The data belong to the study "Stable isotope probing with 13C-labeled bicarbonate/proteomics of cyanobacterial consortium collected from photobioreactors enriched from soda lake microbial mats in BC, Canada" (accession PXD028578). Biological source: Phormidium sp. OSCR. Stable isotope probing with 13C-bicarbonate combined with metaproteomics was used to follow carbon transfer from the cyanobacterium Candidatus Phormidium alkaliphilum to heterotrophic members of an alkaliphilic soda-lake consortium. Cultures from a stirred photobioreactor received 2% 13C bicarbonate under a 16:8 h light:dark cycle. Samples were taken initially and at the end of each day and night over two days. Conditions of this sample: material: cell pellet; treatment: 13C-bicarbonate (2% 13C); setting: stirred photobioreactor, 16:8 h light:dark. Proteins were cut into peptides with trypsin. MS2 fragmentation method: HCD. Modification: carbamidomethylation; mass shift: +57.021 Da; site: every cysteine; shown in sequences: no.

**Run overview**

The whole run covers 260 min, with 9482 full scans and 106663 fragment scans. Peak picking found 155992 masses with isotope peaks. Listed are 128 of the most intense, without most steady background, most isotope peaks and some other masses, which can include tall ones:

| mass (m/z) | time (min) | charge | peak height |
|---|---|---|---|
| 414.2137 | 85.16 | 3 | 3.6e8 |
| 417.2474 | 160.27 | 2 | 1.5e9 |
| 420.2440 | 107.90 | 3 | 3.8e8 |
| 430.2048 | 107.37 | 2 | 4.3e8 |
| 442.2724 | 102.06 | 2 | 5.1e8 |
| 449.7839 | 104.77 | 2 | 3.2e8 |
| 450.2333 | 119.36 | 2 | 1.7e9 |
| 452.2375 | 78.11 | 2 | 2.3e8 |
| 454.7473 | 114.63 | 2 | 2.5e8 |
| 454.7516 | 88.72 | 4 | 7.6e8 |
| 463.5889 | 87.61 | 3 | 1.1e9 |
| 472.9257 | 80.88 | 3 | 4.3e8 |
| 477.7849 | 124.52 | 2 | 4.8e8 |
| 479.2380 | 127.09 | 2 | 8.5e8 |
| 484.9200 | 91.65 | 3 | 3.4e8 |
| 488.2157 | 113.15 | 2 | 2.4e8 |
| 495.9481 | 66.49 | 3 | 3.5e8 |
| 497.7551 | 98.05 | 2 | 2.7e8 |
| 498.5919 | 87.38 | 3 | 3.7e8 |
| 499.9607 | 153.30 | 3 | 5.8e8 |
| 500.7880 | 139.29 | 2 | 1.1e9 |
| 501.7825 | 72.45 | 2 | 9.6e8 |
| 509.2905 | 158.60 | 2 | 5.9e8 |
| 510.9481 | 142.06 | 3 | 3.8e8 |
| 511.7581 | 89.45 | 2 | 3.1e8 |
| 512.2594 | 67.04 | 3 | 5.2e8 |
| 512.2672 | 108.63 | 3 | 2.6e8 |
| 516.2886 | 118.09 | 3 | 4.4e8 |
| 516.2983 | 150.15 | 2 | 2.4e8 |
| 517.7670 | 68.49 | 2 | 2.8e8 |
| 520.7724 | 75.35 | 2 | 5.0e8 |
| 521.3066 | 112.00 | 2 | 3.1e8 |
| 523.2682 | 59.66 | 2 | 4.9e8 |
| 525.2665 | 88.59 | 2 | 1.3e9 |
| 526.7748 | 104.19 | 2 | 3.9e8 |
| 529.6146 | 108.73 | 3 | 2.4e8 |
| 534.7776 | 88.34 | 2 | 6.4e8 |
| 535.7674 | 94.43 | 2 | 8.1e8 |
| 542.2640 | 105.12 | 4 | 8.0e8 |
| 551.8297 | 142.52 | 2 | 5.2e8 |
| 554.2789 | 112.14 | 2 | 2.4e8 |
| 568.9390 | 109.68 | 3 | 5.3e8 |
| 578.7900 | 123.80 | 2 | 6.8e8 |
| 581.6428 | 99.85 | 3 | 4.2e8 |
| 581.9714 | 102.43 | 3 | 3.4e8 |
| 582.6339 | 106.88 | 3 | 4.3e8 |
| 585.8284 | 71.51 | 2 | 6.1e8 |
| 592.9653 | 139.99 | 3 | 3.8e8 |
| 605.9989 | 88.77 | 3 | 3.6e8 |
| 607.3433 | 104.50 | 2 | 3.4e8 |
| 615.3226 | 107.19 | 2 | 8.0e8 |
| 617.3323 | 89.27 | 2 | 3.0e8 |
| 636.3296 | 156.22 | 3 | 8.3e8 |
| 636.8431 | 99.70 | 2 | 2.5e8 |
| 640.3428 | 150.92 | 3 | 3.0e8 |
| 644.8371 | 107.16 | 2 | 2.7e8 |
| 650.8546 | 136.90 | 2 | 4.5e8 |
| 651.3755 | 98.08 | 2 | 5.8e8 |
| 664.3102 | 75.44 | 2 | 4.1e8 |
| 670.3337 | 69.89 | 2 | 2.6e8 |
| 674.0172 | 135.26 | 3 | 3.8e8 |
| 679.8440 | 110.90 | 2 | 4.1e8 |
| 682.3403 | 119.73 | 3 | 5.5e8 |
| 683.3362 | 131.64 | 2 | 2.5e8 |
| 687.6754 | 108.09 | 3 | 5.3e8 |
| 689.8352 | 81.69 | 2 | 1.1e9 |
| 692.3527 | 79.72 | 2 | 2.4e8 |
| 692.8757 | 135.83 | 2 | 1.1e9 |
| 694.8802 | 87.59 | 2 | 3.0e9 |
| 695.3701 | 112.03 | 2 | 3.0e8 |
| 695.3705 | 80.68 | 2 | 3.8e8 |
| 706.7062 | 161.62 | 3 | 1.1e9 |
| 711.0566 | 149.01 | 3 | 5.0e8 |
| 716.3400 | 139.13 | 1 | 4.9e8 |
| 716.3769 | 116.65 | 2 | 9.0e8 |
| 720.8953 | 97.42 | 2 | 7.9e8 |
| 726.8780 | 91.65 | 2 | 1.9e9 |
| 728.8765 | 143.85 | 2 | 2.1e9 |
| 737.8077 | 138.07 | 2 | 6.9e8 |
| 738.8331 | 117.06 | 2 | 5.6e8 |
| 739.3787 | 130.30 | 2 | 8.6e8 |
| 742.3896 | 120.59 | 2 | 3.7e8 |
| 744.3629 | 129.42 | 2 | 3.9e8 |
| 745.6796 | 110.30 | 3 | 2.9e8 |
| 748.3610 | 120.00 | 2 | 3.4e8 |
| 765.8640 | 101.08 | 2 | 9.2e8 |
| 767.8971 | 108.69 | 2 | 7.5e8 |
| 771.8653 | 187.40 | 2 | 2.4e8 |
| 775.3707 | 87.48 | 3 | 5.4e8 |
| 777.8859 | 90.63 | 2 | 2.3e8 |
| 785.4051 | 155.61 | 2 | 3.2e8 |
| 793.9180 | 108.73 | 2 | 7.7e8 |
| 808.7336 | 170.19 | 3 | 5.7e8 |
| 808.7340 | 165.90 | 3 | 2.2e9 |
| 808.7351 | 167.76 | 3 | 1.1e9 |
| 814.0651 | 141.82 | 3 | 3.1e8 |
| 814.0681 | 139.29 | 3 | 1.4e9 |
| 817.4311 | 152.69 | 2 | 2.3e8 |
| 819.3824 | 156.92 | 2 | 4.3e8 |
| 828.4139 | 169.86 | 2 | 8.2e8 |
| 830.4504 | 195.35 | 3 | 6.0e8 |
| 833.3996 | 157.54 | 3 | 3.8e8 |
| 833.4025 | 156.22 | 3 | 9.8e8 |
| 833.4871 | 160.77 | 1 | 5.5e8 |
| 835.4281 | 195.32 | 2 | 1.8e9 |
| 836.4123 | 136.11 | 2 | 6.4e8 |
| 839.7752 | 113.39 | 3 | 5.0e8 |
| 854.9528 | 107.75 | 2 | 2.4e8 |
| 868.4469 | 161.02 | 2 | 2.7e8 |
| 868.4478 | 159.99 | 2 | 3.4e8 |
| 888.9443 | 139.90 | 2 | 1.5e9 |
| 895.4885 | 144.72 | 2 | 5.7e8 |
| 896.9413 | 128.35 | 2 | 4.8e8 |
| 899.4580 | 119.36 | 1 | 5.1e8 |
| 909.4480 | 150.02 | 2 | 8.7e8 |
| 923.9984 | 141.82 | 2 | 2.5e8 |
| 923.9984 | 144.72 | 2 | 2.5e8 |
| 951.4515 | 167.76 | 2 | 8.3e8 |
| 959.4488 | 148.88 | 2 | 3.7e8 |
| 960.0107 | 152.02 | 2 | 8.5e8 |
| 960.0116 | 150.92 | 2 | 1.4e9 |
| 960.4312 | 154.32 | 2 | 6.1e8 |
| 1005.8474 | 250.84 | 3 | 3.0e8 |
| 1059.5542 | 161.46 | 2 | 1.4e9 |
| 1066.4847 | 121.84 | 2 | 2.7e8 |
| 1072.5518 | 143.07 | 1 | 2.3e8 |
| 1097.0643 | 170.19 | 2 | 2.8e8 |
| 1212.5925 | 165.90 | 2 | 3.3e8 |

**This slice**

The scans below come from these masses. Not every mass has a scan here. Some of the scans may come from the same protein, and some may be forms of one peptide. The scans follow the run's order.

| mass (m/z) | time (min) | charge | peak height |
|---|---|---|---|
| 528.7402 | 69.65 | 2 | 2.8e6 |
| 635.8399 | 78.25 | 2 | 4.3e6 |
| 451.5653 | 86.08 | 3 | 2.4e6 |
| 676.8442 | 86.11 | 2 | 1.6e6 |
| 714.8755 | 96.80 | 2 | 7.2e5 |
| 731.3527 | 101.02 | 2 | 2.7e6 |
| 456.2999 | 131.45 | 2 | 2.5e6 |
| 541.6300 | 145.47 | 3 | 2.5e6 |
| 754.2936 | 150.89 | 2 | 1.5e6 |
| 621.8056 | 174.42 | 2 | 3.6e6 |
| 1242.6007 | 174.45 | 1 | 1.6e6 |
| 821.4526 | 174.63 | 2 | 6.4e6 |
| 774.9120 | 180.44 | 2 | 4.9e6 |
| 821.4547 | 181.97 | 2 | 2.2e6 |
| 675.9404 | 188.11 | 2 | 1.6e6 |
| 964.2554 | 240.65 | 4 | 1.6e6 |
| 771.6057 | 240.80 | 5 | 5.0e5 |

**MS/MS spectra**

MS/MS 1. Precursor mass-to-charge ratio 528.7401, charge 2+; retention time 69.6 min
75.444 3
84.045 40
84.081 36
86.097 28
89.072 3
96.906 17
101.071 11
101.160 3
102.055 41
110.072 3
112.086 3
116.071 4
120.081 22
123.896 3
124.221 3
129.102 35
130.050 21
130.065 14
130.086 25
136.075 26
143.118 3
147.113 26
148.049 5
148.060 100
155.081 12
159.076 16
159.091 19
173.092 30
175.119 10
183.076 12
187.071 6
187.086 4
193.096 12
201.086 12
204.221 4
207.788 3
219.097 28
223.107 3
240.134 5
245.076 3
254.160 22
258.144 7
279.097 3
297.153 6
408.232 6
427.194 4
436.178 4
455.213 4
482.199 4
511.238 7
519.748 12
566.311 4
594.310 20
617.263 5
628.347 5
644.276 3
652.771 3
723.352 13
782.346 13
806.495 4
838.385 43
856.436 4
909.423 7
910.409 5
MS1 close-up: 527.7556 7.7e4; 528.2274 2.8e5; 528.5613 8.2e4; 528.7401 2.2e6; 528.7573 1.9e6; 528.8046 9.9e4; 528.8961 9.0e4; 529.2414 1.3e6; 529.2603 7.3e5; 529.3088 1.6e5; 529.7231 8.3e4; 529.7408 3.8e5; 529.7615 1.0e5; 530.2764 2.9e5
What it could be: unassigned

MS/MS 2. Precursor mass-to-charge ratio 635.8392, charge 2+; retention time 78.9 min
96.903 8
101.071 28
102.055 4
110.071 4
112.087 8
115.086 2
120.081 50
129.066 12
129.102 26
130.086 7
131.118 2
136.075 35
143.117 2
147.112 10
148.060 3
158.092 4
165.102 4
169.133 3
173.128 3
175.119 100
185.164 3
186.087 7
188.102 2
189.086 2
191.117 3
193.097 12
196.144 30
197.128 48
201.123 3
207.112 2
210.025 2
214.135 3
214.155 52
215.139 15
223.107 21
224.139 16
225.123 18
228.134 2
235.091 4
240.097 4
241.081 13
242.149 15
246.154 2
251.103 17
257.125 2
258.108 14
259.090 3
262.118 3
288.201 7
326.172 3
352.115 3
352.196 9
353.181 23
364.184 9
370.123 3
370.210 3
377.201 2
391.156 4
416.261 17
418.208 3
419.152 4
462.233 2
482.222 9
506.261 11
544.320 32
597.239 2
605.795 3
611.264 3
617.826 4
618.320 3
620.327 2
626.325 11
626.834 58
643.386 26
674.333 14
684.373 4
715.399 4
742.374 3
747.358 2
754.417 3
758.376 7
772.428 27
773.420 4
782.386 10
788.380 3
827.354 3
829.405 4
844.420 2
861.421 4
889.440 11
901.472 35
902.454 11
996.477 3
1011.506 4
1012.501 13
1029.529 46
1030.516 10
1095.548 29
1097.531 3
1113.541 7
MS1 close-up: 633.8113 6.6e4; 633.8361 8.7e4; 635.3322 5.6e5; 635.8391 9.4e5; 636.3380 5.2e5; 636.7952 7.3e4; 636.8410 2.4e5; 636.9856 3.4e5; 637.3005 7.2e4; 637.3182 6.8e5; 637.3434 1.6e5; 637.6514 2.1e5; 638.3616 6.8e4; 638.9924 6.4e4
What it could be:
1. QIQEEVQQIR (prob. 99%)
Labelled peaks: y1 = 175.12 | p-H2O²⁺ = 626.83 | a2 = 214.16 | y8 = 1029.53 | y7 = 901.47 | y4 = 544.32 | a1 = 101.07 | y6 = 772.43 | y5 = 643.39 | b3-NH3 = 353.18 | b2-NH3 = 225.12 | y3 = 416.26 | b2-H2O = 224.14 | b2 = 242.15 | internal-QE = 258.11 | y8-NH3 = 1012.50 | internal-EE-H2O = 241.08 | y8-H2O²⁺ = 506.26 | b3-H2O = 352.20 | b4-NH3 = 482.22 | imm(R-NH3) = 112.09 | y2 = 288.20 | imm(E) = 102.06 | y1-NH3 = 158.09 | internal-QE-H2O = 240.10 | b3 = 370.21 | y6-H2O = 754.42 | internal-EE = 259.09 | b5-NH3 = 611.26 | internal-QQ = 257.13 | internal-VQ = 228.13

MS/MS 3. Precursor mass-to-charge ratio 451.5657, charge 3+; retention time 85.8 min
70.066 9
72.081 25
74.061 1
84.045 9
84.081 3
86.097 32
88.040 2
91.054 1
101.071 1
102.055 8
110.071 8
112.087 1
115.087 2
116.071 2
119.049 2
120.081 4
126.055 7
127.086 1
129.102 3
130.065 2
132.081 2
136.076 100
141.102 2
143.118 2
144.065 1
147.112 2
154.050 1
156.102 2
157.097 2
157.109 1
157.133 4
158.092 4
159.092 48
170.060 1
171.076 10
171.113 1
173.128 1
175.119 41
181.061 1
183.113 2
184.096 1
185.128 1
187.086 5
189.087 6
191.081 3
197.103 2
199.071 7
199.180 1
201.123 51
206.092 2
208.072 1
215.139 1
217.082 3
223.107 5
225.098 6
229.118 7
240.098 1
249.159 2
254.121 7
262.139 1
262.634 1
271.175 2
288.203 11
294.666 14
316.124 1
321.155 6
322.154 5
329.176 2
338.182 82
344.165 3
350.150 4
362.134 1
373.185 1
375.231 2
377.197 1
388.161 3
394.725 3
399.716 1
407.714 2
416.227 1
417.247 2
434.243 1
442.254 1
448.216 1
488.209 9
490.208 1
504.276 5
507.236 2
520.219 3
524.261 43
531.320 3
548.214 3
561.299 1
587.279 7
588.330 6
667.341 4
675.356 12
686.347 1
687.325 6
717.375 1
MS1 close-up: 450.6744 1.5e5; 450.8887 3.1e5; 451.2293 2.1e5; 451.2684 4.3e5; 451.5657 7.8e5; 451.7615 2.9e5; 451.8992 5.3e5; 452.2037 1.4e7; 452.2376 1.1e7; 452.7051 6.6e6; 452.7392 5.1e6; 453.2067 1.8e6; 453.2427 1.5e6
What it could be:
1. DRTDVVYSEIR (prob. 98%)
Labelled peaks: imm(Y) = 136.08 | y1 = 175.12 | imm(L/I) = 86.10 | imm(V) = 72.08 | y2 = 288.20 | b4 = 488.21 | imm(E-H2O) = 84.05 | imm(E) = 102.06 | b5 = 587.28 | y4 = 504.28 | y1-NH3 = 158.09 | y5 = 667.34 | a1 = 88.04 | y2-NH3 = 271.18 | y3 = 417.25 | b6 = 686.35 | imm(R-NH3) = 112.09 | y1-H2O = 157.11 | imm(T) = 74.06 | b3 = 373.19

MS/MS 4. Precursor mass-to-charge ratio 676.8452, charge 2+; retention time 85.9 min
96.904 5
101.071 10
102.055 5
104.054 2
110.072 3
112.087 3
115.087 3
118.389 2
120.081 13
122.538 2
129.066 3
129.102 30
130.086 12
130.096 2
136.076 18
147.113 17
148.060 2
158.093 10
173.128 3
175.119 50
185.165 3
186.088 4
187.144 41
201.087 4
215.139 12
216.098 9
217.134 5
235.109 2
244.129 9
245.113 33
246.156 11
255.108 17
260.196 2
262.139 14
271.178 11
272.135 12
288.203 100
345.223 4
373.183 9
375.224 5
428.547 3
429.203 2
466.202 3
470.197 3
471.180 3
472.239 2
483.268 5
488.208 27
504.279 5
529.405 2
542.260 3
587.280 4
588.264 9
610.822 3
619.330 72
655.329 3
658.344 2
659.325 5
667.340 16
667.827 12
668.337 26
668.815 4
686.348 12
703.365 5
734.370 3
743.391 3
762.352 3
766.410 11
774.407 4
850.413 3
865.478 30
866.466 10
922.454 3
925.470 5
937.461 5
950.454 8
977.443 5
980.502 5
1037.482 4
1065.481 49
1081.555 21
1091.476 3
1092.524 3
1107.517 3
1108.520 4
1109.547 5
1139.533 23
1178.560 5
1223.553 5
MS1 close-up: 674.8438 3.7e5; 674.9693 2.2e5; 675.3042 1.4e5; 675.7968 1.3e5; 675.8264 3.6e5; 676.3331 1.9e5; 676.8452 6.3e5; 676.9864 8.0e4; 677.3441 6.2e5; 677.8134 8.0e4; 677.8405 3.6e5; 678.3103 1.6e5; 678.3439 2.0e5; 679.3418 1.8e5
The same neutral mass as scan 3, at another charge and at about the same time. Recurring here: that scan's b3, b4, b5, b6, y1, y2, y4 and y5.
What it could be:
1. DRTDVVYSEIR (prob. 99%)
Labelled peaks: y2 = 288.20 | y10²⁺ = 619.33 | y1 = 175.12 | b9 = 1065.48 | y7 = 865.48 | b4 = 488.21 | p-NH3²⁺ = 668.34 | y9 = 1081.56 | imm(Y) = 136.08 | b2-NH3 = 255.11 | y5 = 667.34 | b6 = 686.35 | b2 = 272.14 | y6 = 766.41 | y2-NH3 = 271.18 | y1-NH3 = 158.09 | b3 = 373.18 | y4 = 504.28 | b10 = 1178.56 | y8 = 980.50 | imm(E) = 102.06 | b5 = 587.28 | a9 = 1037.48 | b4-NH3 = 471.18 | y10-NH3²⁺ = 610.82 | imm(R-NH3) = 112.09 | b4-H2O = 470.20

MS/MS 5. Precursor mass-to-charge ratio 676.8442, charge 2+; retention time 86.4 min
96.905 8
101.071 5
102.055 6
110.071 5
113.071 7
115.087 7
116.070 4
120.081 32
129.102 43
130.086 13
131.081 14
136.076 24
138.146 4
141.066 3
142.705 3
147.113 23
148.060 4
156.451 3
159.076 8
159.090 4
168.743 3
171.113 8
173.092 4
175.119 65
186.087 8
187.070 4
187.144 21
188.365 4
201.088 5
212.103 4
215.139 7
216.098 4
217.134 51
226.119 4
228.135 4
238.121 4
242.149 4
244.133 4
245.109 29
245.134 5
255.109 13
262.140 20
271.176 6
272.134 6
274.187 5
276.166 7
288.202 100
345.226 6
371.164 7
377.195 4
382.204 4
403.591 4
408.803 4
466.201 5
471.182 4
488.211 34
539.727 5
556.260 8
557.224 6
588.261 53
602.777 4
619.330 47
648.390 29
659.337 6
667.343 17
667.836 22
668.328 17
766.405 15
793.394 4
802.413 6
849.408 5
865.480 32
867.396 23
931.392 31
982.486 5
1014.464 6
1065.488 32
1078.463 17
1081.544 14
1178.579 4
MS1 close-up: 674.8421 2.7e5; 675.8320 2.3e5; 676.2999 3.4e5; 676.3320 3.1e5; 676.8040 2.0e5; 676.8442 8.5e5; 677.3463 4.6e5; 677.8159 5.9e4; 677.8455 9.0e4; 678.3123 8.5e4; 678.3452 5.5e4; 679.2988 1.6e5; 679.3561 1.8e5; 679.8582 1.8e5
The same neutral mass as scan 3, in a different charge state. Recurring here: scan 3's b4, y1, y2 and y5.
What it could be:
1. DRTDVVYSEIR (prob. 99%)
Labelled peaks: y2 = 288.20 | y1 = 175.12 | y10²⁺ = 619.33 | b4 = 488.21 | b9 = 1065.49 | y7 = 865.48 | imm(Y) = 136.08 | p-H2O²⁺ = 667.84 | p-NH3²⁺ = 668.33 | y5 = 667.34 | y6 = 766.41 | y9 = 1081.54 | b2-NH3 = 255.11 | y2-NH3 = 271.18 | imm(E) = 102.06 | b2 = 272.13 | b7 = 849.41 | b10 = 1178.58 | b4-NH3 = 471.18

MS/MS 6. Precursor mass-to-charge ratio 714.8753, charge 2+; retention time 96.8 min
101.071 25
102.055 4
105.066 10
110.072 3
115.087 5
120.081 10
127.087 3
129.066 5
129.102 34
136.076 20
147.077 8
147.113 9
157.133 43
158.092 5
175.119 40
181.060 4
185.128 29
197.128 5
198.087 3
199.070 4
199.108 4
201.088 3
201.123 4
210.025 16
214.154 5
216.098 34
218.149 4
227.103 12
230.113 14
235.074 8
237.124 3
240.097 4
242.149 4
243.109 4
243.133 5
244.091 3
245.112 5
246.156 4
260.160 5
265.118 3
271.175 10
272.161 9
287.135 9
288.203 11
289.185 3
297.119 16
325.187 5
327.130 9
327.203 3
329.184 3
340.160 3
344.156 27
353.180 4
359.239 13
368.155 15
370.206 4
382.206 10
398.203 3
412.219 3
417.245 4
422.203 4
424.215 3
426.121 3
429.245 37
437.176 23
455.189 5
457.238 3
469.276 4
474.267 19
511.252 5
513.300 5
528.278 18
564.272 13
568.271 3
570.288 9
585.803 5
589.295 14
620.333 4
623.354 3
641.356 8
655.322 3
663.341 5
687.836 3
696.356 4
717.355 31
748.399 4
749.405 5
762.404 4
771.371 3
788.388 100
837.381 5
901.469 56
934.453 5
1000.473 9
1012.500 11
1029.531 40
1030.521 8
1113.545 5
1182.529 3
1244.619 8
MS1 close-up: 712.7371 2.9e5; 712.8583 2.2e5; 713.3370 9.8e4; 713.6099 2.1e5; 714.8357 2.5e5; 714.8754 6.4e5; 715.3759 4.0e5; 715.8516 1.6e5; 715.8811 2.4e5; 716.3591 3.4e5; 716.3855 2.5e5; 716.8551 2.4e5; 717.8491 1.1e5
What it could be:
1. ALSQQIAQDDALR (prob. 99%)
Labelled peaks: y7 = 788.39 | y8 = 901.47 | a2 = 157.13 | y1 = 175.12 | y9 = 1029.53 | internal-SQ = 216.10 | y6 = 717.36 | b2 = 185.13 | internal-SQQ = 344.16 | imm(Q) = 101.07 | y4 = 474.27 | b5 = 528.28 | y5 = 589.30 | y3 = 359.24 | y9-NH3 = 1012.50 | y2 = 288.20 | y2-NH3 = 271.18 | b4-H2O = 382.21 | b3 = 272.16 | y10-H2O²⁺ = 570.29 | y11 = 1244.62 | b6 = 641.36 | y1-NH3 = 158.09 | b5-NH3 = 511.25 | internal-QI-CO = 214.15 | internal-QI = 242.15 | internal-QQI = 370.21 | internal-LS = 201.12 | y7-NH3 = 771.37 | b6-H2O = 623.35 | internal-SQ-H2O = 198.09 | internal-QD = 244.09 | internal-LSQ = 329.18 | y4-NH3 = 457.24

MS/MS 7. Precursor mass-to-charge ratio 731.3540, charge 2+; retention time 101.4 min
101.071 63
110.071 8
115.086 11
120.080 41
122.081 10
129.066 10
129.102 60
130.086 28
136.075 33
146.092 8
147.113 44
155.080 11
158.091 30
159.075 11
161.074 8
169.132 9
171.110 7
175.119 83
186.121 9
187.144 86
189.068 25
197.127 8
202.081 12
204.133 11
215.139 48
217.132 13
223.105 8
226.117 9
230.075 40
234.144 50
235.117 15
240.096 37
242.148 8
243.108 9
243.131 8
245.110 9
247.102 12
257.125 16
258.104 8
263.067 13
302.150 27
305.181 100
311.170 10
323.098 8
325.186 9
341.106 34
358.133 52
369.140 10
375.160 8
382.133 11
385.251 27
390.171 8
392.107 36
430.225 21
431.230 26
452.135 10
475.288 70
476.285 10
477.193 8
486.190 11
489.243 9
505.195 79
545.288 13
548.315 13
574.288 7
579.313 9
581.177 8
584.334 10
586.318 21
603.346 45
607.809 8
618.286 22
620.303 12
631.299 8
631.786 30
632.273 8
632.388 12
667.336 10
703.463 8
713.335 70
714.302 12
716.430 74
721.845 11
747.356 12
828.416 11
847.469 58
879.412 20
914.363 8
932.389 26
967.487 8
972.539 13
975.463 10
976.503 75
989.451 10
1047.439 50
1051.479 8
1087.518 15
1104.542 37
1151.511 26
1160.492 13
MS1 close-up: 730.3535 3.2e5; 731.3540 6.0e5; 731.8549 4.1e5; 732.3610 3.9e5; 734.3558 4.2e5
What it could be:
1. NDQQEMLQGIASK (prob. 99%)
Labelled peaks: y3 = 305.18 | y9 = 976.50 | y7 = 716.43 | y5 = 475.29 | imm(Q) = 101.07 | y1-H2O = 129.10 | y8 = 847.47 | b3 = 358.13 | y2 = 234.14 | y6 = 603.35 | y1 = 147.11 | b2 = 230.08 | b3-NH3 = 341.11 | y1-NH3 = 130.09 | y6-NH3 = 586.32 | a2 = 202.08 | b4 = 486.19 | y11-H2O²⁺ = 607.81 | internal-GIA = 242.15

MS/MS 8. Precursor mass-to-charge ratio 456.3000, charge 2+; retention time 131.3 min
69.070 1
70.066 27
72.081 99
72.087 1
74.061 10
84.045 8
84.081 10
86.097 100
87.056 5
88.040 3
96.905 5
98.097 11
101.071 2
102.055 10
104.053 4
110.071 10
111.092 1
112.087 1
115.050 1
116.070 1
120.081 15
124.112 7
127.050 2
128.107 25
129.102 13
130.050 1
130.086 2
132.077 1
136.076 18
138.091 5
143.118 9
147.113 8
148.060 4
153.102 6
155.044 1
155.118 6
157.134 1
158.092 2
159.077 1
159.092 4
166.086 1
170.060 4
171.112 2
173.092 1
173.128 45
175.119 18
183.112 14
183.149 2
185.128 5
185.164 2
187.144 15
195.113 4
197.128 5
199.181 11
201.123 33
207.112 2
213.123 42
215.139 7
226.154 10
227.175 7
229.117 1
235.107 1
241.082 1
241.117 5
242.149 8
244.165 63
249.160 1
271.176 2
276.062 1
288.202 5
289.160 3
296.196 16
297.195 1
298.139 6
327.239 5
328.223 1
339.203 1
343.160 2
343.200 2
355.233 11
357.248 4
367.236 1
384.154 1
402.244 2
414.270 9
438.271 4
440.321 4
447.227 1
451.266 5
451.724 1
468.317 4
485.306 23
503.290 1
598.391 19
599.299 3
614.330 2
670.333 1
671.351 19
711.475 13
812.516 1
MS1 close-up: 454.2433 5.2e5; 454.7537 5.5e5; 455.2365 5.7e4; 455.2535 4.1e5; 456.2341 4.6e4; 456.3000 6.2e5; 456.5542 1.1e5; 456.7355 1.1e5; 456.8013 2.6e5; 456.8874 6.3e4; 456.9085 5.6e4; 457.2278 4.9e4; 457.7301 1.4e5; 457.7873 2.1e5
What it could be:
1. VTLLAGLPK (prob. 99%)
Labelled peaks: imm(L/I) = 86.10 | imm(V) = 72.08 | y2 = 244.17 | a2 = 173.13 | b2 = 201.12 | imm(P) = 70.07 | y5 = 485.31 | y6 = 598.39 | b3-H2O = 296.20 | internal-TL-CO = 187.14 | b2-H2O = 183.11 | y1-H2O = 129.10 | y7 = 711.48 | internal-LL-CO = 199.18 | internal-LLAG = 355.23 | y2-H2O = 226.15 | imm(K-NH3) = 84.08 | imm(T) = 74.06 | y4 = 414.27 | internal-GL-CO = 143.12 | y1 = 147.11 | internal-LAG = 242.15 | internal-TL = 215.14 | internal-LL = 227.18 | internal-LA = 185.13 | internal-TL-H2O = 197.13 | y3 = 357.25 | y1-NH3 = 130.09 | internal-GL = 171.11 | internal-TLL = 328.22 | y8 = 812.52 | internal-AGLP = 339.20 | internal-LA-CO = 157.13

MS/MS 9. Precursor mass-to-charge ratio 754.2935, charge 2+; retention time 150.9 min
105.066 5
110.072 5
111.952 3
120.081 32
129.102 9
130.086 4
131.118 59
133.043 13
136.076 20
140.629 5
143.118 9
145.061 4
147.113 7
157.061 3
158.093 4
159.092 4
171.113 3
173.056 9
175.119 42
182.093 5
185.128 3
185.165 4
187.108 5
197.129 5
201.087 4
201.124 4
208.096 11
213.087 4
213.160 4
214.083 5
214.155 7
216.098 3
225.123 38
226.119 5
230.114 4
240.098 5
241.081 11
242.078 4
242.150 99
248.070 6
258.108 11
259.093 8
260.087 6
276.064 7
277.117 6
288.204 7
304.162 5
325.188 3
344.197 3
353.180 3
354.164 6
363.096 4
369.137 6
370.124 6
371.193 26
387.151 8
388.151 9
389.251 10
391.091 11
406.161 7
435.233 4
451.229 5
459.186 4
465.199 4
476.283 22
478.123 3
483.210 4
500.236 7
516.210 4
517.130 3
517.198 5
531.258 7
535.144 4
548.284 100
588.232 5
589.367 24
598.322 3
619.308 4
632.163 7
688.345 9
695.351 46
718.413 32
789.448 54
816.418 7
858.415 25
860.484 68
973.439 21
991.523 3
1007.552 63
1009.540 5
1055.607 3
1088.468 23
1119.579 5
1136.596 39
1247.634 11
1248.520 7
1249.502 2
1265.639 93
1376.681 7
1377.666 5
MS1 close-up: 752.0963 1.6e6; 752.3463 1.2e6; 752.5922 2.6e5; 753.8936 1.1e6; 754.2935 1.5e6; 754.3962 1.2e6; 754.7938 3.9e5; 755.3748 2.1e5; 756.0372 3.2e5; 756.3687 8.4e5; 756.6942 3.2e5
What it could be:
1. DGSCDDYFPFER (prob. 99%)
Labelled peaks: y4 = 548.28 | y5 = 695.35 | y1 = 175.12 | imm(F) = 120.08 | y6 = 858.42 | y8 = 1088.47 | y7 = 973.44 | imm(Y) = 136.08 | imm(C(cam)) = 133.04 | internal-CDD = 391.09 | b2 = 173.06 | y4-NH3 = 531.26 | b6-H2O = 632.16 | b3 = 260.09 | y2 = 304.16 | y3 = 451.23 | b5 = 535.14 | b3-H2O = 242.08 | a2 = 145.06 | internal-SCD = 363.10 | y1-NH3 = 158.09 | internal-SCDD = 478.12 | b5-H2O = 517.13
Probably mixed in: LQEEFAAELSTLR (2+, m/z 753.89): b2 = 242.15 | y2 = 288.20 | b3 = 371.19 | y3 = 389.25 | y4 = 476.28 | b4 = 500.24 | y5 = 589.37 | y6 = 718.41 | y7 = 789.45 | y8 = 860.48 | y9 = 1007.55 | y10 = 1136.60 | y11 = 1265.64

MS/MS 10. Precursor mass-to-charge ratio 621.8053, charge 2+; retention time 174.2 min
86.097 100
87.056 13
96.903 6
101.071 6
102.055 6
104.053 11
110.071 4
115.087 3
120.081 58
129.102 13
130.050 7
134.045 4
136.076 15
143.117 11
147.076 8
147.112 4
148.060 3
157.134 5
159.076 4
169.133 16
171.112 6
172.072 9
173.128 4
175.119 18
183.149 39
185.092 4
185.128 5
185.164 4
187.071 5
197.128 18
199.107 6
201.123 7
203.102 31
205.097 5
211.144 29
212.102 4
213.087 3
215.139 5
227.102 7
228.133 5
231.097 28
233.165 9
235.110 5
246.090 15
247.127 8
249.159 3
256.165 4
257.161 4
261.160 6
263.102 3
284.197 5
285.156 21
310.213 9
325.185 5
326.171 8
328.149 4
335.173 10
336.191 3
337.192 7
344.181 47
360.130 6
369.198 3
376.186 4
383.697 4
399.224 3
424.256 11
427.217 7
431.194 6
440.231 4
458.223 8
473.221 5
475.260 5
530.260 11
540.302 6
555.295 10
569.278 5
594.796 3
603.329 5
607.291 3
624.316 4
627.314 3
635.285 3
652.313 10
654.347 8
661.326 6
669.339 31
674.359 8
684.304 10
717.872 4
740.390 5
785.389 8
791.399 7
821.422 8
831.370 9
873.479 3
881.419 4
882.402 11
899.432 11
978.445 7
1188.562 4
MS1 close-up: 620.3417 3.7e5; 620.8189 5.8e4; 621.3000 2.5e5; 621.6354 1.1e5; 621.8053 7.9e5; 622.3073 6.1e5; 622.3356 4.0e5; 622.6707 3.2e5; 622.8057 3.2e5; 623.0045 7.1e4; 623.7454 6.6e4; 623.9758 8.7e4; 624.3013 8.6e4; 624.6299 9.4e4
What it could be:
1. TEPVLNMNPLD (prob. 99%)
Labelled peaks: imm(L/I) = 86.10 | y3 = 344.18 | a2 = 203.10 | internal-PVLNMN = 669.34 | b2 = 231.10 | imm(N) = 87.06 | b8 = 899.43 | imm(M) = 104.05 | internal-PVLN = 424.26 | b8-NH3 = 882.40 | internal-PVLNM = 555.30 | internal-PVL = 310.21 | y4 = 458.22 | b6 = 654.35 | y3-H2O = 326.17 | y2 = 247.13 | b7 = 785.39 | b4 = 427.22 | imm(E) = 102.06 | b5 = 540.30 | internal-NMN = 360.13 | internal-NPL = 325.19 | y1 = 134.05 | b8-H2O = 881.42 | b3 = 328.15 | b2-H2O = 213.09 | a4 = 399.22

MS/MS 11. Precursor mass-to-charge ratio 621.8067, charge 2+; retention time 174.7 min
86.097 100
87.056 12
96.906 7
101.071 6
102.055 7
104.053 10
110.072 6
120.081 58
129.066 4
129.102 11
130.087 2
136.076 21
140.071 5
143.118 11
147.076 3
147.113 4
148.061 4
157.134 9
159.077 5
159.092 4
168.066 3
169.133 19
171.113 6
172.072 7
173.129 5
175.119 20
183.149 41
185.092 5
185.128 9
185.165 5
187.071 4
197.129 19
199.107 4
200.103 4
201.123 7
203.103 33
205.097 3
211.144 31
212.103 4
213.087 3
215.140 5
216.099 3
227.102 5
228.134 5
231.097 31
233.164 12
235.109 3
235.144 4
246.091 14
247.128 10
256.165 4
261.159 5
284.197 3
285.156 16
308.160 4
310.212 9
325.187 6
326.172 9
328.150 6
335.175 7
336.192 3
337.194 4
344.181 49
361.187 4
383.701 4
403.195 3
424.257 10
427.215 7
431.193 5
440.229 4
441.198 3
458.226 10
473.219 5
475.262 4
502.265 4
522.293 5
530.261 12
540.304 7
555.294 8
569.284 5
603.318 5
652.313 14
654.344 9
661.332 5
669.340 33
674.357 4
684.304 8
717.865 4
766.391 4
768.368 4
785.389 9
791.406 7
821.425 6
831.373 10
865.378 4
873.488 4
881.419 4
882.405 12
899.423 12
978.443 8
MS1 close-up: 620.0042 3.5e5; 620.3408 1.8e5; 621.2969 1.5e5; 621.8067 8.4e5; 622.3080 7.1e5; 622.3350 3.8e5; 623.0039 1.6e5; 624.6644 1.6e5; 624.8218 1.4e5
Same precursor as scan 10. Recurring here: that scan's b4, b5, b6, b7, b8, y2, y3 and y4.
What it could be:
1. TEPVLNMNPLD (prob. 99%)
Labelled peaks: imm(L/I) = 86.10 | y3 = 344.18 | a2 = 203.10 | internal-PVLNMN = 669.34 | b2 = 231.10 | b8 = 899.42 | b8-NH3 = 882.41 | imm(N) = 87.06 | imm(M) = 104.05 | internal-PVLN = 424.26 | y2 = 247.13 | y4 = 458.23 | b6 = 654.34 | b7 = 785.39 | internal-PVL = 310.21 | y3-H2O = 326.17 | internal-PVLNM = 555.29 | b4 = 427.22 | b5 = 540.30 | imm(E) = 102.06 | internal-NPL = 325.19 | b3 = 328.15 | internal-LNMN = 473.22 | b5-H2O = 522.29 | b8-H2O = 881.42 | b7-NH3 = 768.37 | b2-H2O = 213.09 | y4-NH3 = 441.20

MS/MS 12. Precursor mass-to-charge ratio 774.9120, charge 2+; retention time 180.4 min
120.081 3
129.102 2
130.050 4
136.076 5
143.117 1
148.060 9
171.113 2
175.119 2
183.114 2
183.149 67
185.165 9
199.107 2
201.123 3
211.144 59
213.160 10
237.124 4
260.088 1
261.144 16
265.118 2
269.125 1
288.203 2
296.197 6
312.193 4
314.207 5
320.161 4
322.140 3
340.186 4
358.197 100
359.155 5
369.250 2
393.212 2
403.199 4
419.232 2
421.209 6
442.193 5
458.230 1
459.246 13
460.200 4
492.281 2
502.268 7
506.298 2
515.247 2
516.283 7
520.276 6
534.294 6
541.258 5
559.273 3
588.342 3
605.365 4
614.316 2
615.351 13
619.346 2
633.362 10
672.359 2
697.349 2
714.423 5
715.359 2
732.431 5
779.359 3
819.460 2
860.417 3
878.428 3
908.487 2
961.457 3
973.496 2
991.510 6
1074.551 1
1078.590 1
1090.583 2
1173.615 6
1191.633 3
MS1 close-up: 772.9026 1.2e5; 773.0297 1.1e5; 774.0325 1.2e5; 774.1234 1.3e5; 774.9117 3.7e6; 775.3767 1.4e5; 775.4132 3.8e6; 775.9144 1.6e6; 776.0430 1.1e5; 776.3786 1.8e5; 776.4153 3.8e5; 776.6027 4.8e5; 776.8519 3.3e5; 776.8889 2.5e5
What it could be:
1. LVTYGVVSGDVTPIE (prob. 99%)
Labelled peaks: y3 = 358.20 | internal-PI-CO = 183.15 | internal-PI = 211.14 | y2 = 261.14 | y4 = 459.25 | b6-H2O = 615.35 | b6 = 633.36 | b2 = 213.16 | a2 = 185.17 | y1 = 148.06 | b5-H2O = 516.28 | b3-H2O = 296.20 | b10 = 991.51 | internal-VTYG = 421.21 | b5 = 534.29 | b12-H2O = 1173.62 | b3 = 314.21 | b7-H2O = 714.42 | imm(Y) = 136.08 | b7 = 732.43 | internal-VSGD = 359.16 | a6 = 605.37 | internal-YGV = 320.16 | internal-TY-CO = 237.12 | y3-H2O = 340.19 | y1-H2O = 130.05 | internal-TPI = 312.19 | internal-TYG = 322.14 | b12 = 1191.63 | internal-VT = 201.12 | b11 = 1090.58 | b10-H2O = 973.50 | internal-TP = 199.11 | a5 = 506.30 | internal-VT-H2O = 183.11 | internal-TY = 265.12 | internal-YGVV = 419.23 | internal-TP-CO = 171.11 | b8 = 819.46 | internal-SGD = 260.09

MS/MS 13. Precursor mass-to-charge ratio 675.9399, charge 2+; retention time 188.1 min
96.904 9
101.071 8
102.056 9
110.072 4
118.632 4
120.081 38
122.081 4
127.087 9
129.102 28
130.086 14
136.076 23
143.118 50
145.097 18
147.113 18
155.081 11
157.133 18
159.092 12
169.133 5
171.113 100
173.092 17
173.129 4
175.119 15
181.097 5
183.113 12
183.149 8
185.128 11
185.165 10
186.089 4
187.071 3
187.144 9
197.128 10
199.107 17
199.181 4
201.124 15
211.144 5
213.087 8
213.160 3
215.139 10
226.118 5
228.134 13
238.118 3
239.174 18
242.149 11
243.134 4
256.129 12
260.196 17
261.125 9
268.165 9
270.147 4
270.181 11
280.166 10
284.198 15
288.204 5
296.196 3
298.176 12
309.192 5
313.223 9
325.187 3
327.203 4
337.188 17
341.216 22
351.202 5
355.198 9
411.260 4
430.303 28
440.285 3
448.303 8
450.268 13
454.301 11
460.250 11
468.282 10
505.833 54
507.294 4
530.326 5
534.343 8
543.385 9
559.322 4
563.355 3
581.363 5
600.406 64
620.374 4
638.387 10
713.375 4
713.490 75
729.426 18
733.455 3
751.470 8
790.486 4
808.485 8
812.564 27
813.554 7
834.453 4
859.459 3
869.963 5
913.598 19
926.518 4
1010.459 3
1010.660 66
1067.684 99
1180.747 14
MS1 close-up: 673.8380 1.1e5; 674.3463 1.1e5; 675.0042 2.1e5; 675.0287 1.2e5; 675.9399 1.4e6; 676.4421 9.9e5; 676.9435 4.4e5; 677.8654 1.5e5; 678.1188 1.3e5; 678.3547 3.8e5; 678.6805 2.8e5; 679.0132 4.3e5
What it could be:
1. VAIGPTVIGIGILK (prob. 99%)
Labelled peaks: b2 = 171.11 | y11 = 1067.68 | y7 = 713.49 | y10 = 1010.66 | y6 = 600.41 | y10²⁺ = 505.83 | a2 = 143.12 | y4 = 430.30 | y1-H2O = 129.10 | y8 = 812.56 | b4 = 341.22 | y9 = 913.60 | y1 = 147.11 | internal-AI-CO = 157.13 | internal-PT = 199.11 | y2 = 260.20 | b3 = 284.20 | internal-TV = 201.12 | y1-NH3 = 130.09 | y12 = 1180.75 | internal-GIG = 228.13 | internal-GPT = 256.13 | internal-TV-H2O = 183.11 | internal-PTV = 298.18 | internal-GP = 155.08 | internal-AIG = 242.15 | internal-VIG = 270.18 | internal-AI = 185.13 | b7 = 638.39 | internal-PTV-H2O = 280.17 | internal-VI-CO = 185.17 | internal-PTVIG = 468.28 | internal-GPTV = 355.20 | a4 = 313.22 | internal-GP-CO = 127.09 | internal-IGP = 268.17 | y5 = 543.39 | b8 = 751.47 | y9-H2O²⁺ = 448.30 | b9 = 808.49 | y11²⁺ = 534.34 | internal-PT-H2O = 181.10 | internal-PTVIGI = 581.36 | internal-PTVI = 411.26 | internal-TV-CO = 173.13 | b9-H2O = 790.49 | b7-H2O = 620.37 | internal-GPT-H2O = 238.12 | b8-H2O = 733.46 | internal-VI = 213.16

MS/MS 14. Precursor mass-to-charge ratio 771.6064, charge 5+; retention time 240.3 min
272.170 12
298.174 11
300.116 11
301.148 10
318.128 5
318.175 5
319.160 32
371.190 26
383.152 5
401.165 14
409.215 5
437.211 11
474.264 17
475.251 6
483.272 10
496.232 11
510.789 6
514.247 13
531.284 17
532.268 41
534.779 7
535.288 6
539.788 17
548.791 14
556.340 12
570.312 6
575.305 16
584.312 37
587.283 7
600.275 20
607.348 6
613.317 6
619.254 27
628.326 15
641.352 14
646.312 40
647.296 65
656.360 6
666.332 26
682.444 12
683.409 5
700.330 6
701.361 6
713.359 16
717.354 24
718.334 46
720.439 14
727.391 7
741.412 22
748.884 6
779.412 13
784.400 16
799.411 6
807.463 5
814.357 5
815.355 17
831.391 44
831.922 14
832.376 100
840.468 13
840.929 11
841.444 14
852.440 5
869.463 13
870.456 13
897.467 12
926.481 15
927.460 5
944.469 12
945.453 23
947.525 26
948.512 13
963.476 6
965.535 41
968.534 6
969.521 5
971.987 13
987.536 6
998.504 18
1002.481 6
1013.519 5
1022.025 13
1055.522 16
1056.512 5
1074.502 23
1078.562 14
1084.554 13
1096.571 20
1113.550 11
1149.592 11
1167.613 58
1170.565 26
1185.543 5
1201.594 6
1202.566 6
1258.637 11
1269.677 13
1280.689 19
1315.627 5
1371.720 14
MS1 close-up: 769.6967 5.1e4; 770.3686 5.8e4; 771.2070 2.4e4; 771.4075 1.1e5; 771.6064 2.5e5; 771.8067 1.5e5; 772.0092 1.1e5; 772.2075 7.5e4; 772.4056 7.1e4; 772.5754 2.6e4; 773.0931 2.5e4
What it could be:
1. VGILHSLSGTMAISETTLVDAEKLAIQEINAN[Deamidated]GGVNGK as its M+2 isotope (prob. 50%)
2. VGILHSLSGTMAISETTLVDAEKLAIQEINANGGVN[Deamidated]GK as its M+2 isotope (prob. 40%)
Labelled peaks, taking the likeliest candidate: b12 = 1167.61 | y9 = 831.39 | b10 = 965.54 | y7 = 646.31 | b12²⁺ = 584.31 | b10-H2O = 947.53 | internal-IQE = 371.19 | y8 = 717.35 | b11 = 1096.57 | b13 = 1280.69 | b11-H2O²⁺ = 539.79 | y6 = 531.28 | y9-NH3+i = 815.36 | y5 = 474.26 | y11-H2O = 1055.52 | b12-H2O²⁺ = 575.31 | b11-H2O = 1078.56 | b7 = 720.44 | b11²⁺ = 548.79 | b25²⁺ = 1269.68 | y17-H2O²⁺ = 869.46 | y10 = 944.47 | b18-H2O²⁺ = 897.47 | internal-SET-H2O = 300.12 | b17-H2O²⁺ = 840.93 | b22²⁺ = 1113.55 | b12-H2O = 1149.59 | b10²⁺ = 483.27 | y3-NH3 = 301.15 | b6 = 607.35 | b15²⁺ = 748.88 | b16²⁺ = 799.41 | y12 = 1201.59 | y8-NH3 = 700.33 | y9-NH3 = 814.36 | y10-NH3 = 927.46 | y3 = 318.18 | b20²⁺ = 1013.52 | b8 = 807.46 | internal-SET = 318.13 | y11-NH3 = 1056.51

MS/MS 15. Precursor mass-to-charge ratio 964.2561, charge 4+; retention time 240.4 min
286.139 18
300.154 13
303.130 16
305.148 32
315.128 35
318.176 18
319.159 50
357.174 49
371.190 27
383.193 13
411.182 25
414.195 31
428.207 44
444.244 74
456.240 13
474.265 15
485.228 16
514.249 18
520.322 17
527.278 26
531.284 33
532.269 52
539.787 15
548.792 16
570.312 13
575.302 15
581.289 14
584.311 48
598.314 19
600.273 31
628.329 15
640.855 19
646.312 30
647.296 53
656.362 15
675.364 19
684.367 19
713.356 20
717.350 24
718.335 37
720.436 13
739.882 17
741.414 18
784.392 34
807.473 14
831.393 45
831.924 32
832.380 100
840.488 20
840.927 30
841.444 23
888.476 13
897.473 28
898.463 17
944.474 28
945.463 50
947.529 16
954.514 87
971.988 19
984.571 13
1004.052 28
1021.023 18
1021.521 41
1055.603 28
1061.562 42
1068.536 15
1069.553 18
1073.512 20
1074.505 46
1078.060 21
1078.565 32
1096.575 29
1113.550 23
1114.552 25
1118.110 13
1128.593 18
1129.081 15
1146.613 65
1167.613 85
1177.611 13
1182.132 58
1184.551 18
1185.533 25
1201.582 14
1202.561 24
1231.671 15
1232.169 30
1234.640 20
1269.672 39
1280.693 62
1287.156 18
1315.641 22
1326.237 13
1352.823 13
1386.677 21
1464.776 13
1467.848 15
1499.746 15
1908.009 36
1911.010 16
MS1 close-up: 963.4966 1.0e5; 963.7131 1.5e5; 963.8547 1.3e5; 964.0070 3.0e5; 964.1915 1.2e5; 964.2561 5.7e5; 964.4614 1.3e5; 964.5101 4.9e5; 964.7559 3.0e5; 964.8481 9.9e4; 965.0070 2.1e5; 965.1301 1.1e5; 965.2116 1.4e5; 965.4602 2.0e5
What it could be:
1. VGILHSLSGTMAISETTLVDAEKLAIQEINAN[Deamidated]GGVNGK as its M+2 isotope (prob. 60%)
2. VGILHSLSGTMAISETTLVDAEKLAIQEINANGGVN[Deamidated]GK as its M+2 isotope (prob. 30%)
Labelled peaks, taking the likeliest candidate: b12 = 1167.61 | b13 = 1280.69 | internal-EIN = 357.17 | b12²⁺ = 584.31 | y9 = 831.39 | y20²⁺+i = 1021.52 | b25²⁺ = 1269.67 | y6 = 531.28 | b11-H2O = 1078.57 | internal-INAN[Deamidated] = 414.20 | b17-H2O²⁺ = 840.93 | y7 = 646.31 | b11 = 1096.58 | y10 = 944.47 | b18-H2O²⁺ = 897.47 | internal-IQE = 371.19 | y8 = 717.35 | b22²⁺ = 1113.55 | y11 = 1073.51 | b14²⁺ = 684.37 | b13²⁺ = 640.86 | b14-H2O²⁺ = 675.36 | y20²⁺ = 1021.02 | y12-NH3 = 1184.55 | internal-VDA = 286.14 | b31³⁺ = 1069.55 | y3 = 318.18 | b15-H2O²⁺ = 739.88 | b5 = 520.32 | b10-H2O = 947.53 | b11²⁺ = 548.79 | b19 = 1911.01 | b12-H2O²⁺ = 575.30 | y5 = 474.27 | b11-H2O²⁺ = 539.79 | y12 = 1201.58 | b8 = 807.47 | b23²⁺ = 1177.61 | b7 = 720.44

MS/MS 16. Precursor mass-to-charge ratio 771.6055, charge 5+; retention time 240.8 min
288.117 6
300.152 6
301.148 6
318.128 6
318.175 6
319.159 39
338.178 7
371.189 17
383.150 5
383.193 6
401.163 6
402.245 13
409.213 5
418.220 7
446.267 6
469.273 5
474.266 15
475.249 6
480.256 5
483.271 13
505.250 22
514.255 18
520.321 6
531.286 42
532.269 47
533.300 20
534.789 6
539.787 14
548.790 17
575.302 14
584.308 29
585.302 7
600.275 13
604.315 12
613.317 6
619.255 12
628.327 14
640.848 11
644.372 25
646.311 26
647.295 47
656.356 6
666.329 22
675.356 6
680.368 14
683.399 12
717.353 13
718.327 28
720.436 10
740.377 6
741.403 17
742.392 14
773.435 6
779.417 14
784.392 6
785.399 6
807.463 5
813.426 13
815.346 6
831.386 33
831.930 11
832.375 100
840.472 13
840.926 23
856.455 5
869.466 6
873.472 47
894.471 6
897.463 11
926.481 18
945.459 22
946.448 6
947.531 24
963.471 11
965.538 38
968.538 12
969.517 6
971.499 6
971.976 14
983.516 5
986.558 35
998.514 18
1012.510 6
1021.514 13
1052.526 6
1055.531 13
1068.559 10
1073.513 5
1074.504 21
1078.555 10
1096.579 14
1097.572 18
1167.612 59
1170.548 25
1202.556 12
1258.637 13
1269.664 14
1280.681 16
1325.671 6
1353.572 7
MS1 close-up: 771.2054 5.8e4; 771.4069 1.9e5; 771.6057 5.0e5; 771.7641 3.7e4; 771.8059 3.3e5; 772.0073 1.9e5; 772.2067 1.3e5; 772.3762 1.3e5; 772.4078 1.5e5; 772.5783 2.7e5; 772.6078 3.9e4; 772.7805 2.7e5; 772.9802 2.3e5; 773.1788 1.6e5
What it could be:
1. VGILHSLSGTMAISETTLVDAEKLAIQEINANGGVN[Deamidated]GK as its M+2 isotope (prob. 55%)
2. VGILHSLSGTMAISETTLVDAEKLAIQEINAN[Deamidated]GGVNGK as its M+2 isotope (prob. 35%)
Labelled peaks, taking the likeliest candidate: b12 = 1167.61 | y6 = 532.27 | y3 = 319.16 | b10 = 965.54 | y9 = 831.39 | b12²⁺ = 584.31 | y7 = 646.31 | b10-H2O = 947.53 | b17-H2O²⁺ = 840.93 | b11²⁺ = 548.79 | internal-IQE = 371.19 | b13 = 1280.68 | b10-H2O²⁺ = 474.27 | b11 = 1096.58 | b12-H2O²⁺ = 575.30 | b25²⁺ = 1269.66 | b11-H2O²⁺ = 539.79 | b10²⁺ = 483.27 | y8 = 717.35 | b18-H2O²⁺ = 897.46 | b13²⁺ = 640.85 | b7 = 720.44 | b11-H2O = 1078.56 | y21-H2O²⁺ = 1068.56 | y4 = 418.22 | internal-LHS = 338.18 | y17-H2O²⁺ = 869.47 | y19²⁺ = 971.50 | y3-H2O = 301.15 | b14-H2O²⁺ = 675.36 | b5 = 520.32 | b23³⁺ = 785.40 | y20-NH3²⁺ = 1012.51 | internal-SET = 318.13 | y5 = 475.25 | b8 = 807.46 | y11 = 1073.51

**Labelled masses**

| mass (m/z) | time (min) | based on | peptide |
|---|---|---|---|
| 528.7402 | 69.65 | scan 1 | unassigned |
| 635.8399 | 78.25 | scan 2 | QIQEEVQQIR |
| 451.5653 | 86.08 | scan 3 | DRTDVVYSEIR |
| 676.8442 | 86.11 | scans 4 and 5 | DRTDVVYSEIR |
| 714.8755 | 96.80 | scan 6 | ALSQQIAQDDALR |
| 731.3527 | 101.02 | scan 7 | NDQQEMLQGIASK |
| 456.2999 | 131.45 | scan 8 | VTLLAGLPK |
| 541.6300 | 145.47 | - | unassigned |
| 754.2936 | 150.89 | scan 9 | DGSCDDYFPFER |
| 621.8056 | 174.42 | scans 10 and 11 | TEPVLNMNPLD |
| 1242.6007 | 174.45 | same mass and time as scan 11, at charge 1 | TEPVLNMNPLD |
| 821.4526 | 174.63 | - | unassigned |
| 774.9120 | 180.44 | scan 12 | LVTYGVVSGDVTPIE |
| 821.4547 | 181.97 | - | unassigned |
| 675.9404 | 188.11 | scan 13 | VAIGPTVIGIGILK |
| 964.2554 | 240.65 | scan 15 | VGILHSLSGTMAISETTLVDAEKLAIQEINAN[Deamidated]GGVNGK as its M+2 isotope (uncertain) |
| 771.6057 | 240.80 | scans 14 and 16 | VGILHSLSGTMAISETTLVDAEKLAIQEINANGGVN[Deamidated]GK as its M+2 isotope (uncertain) |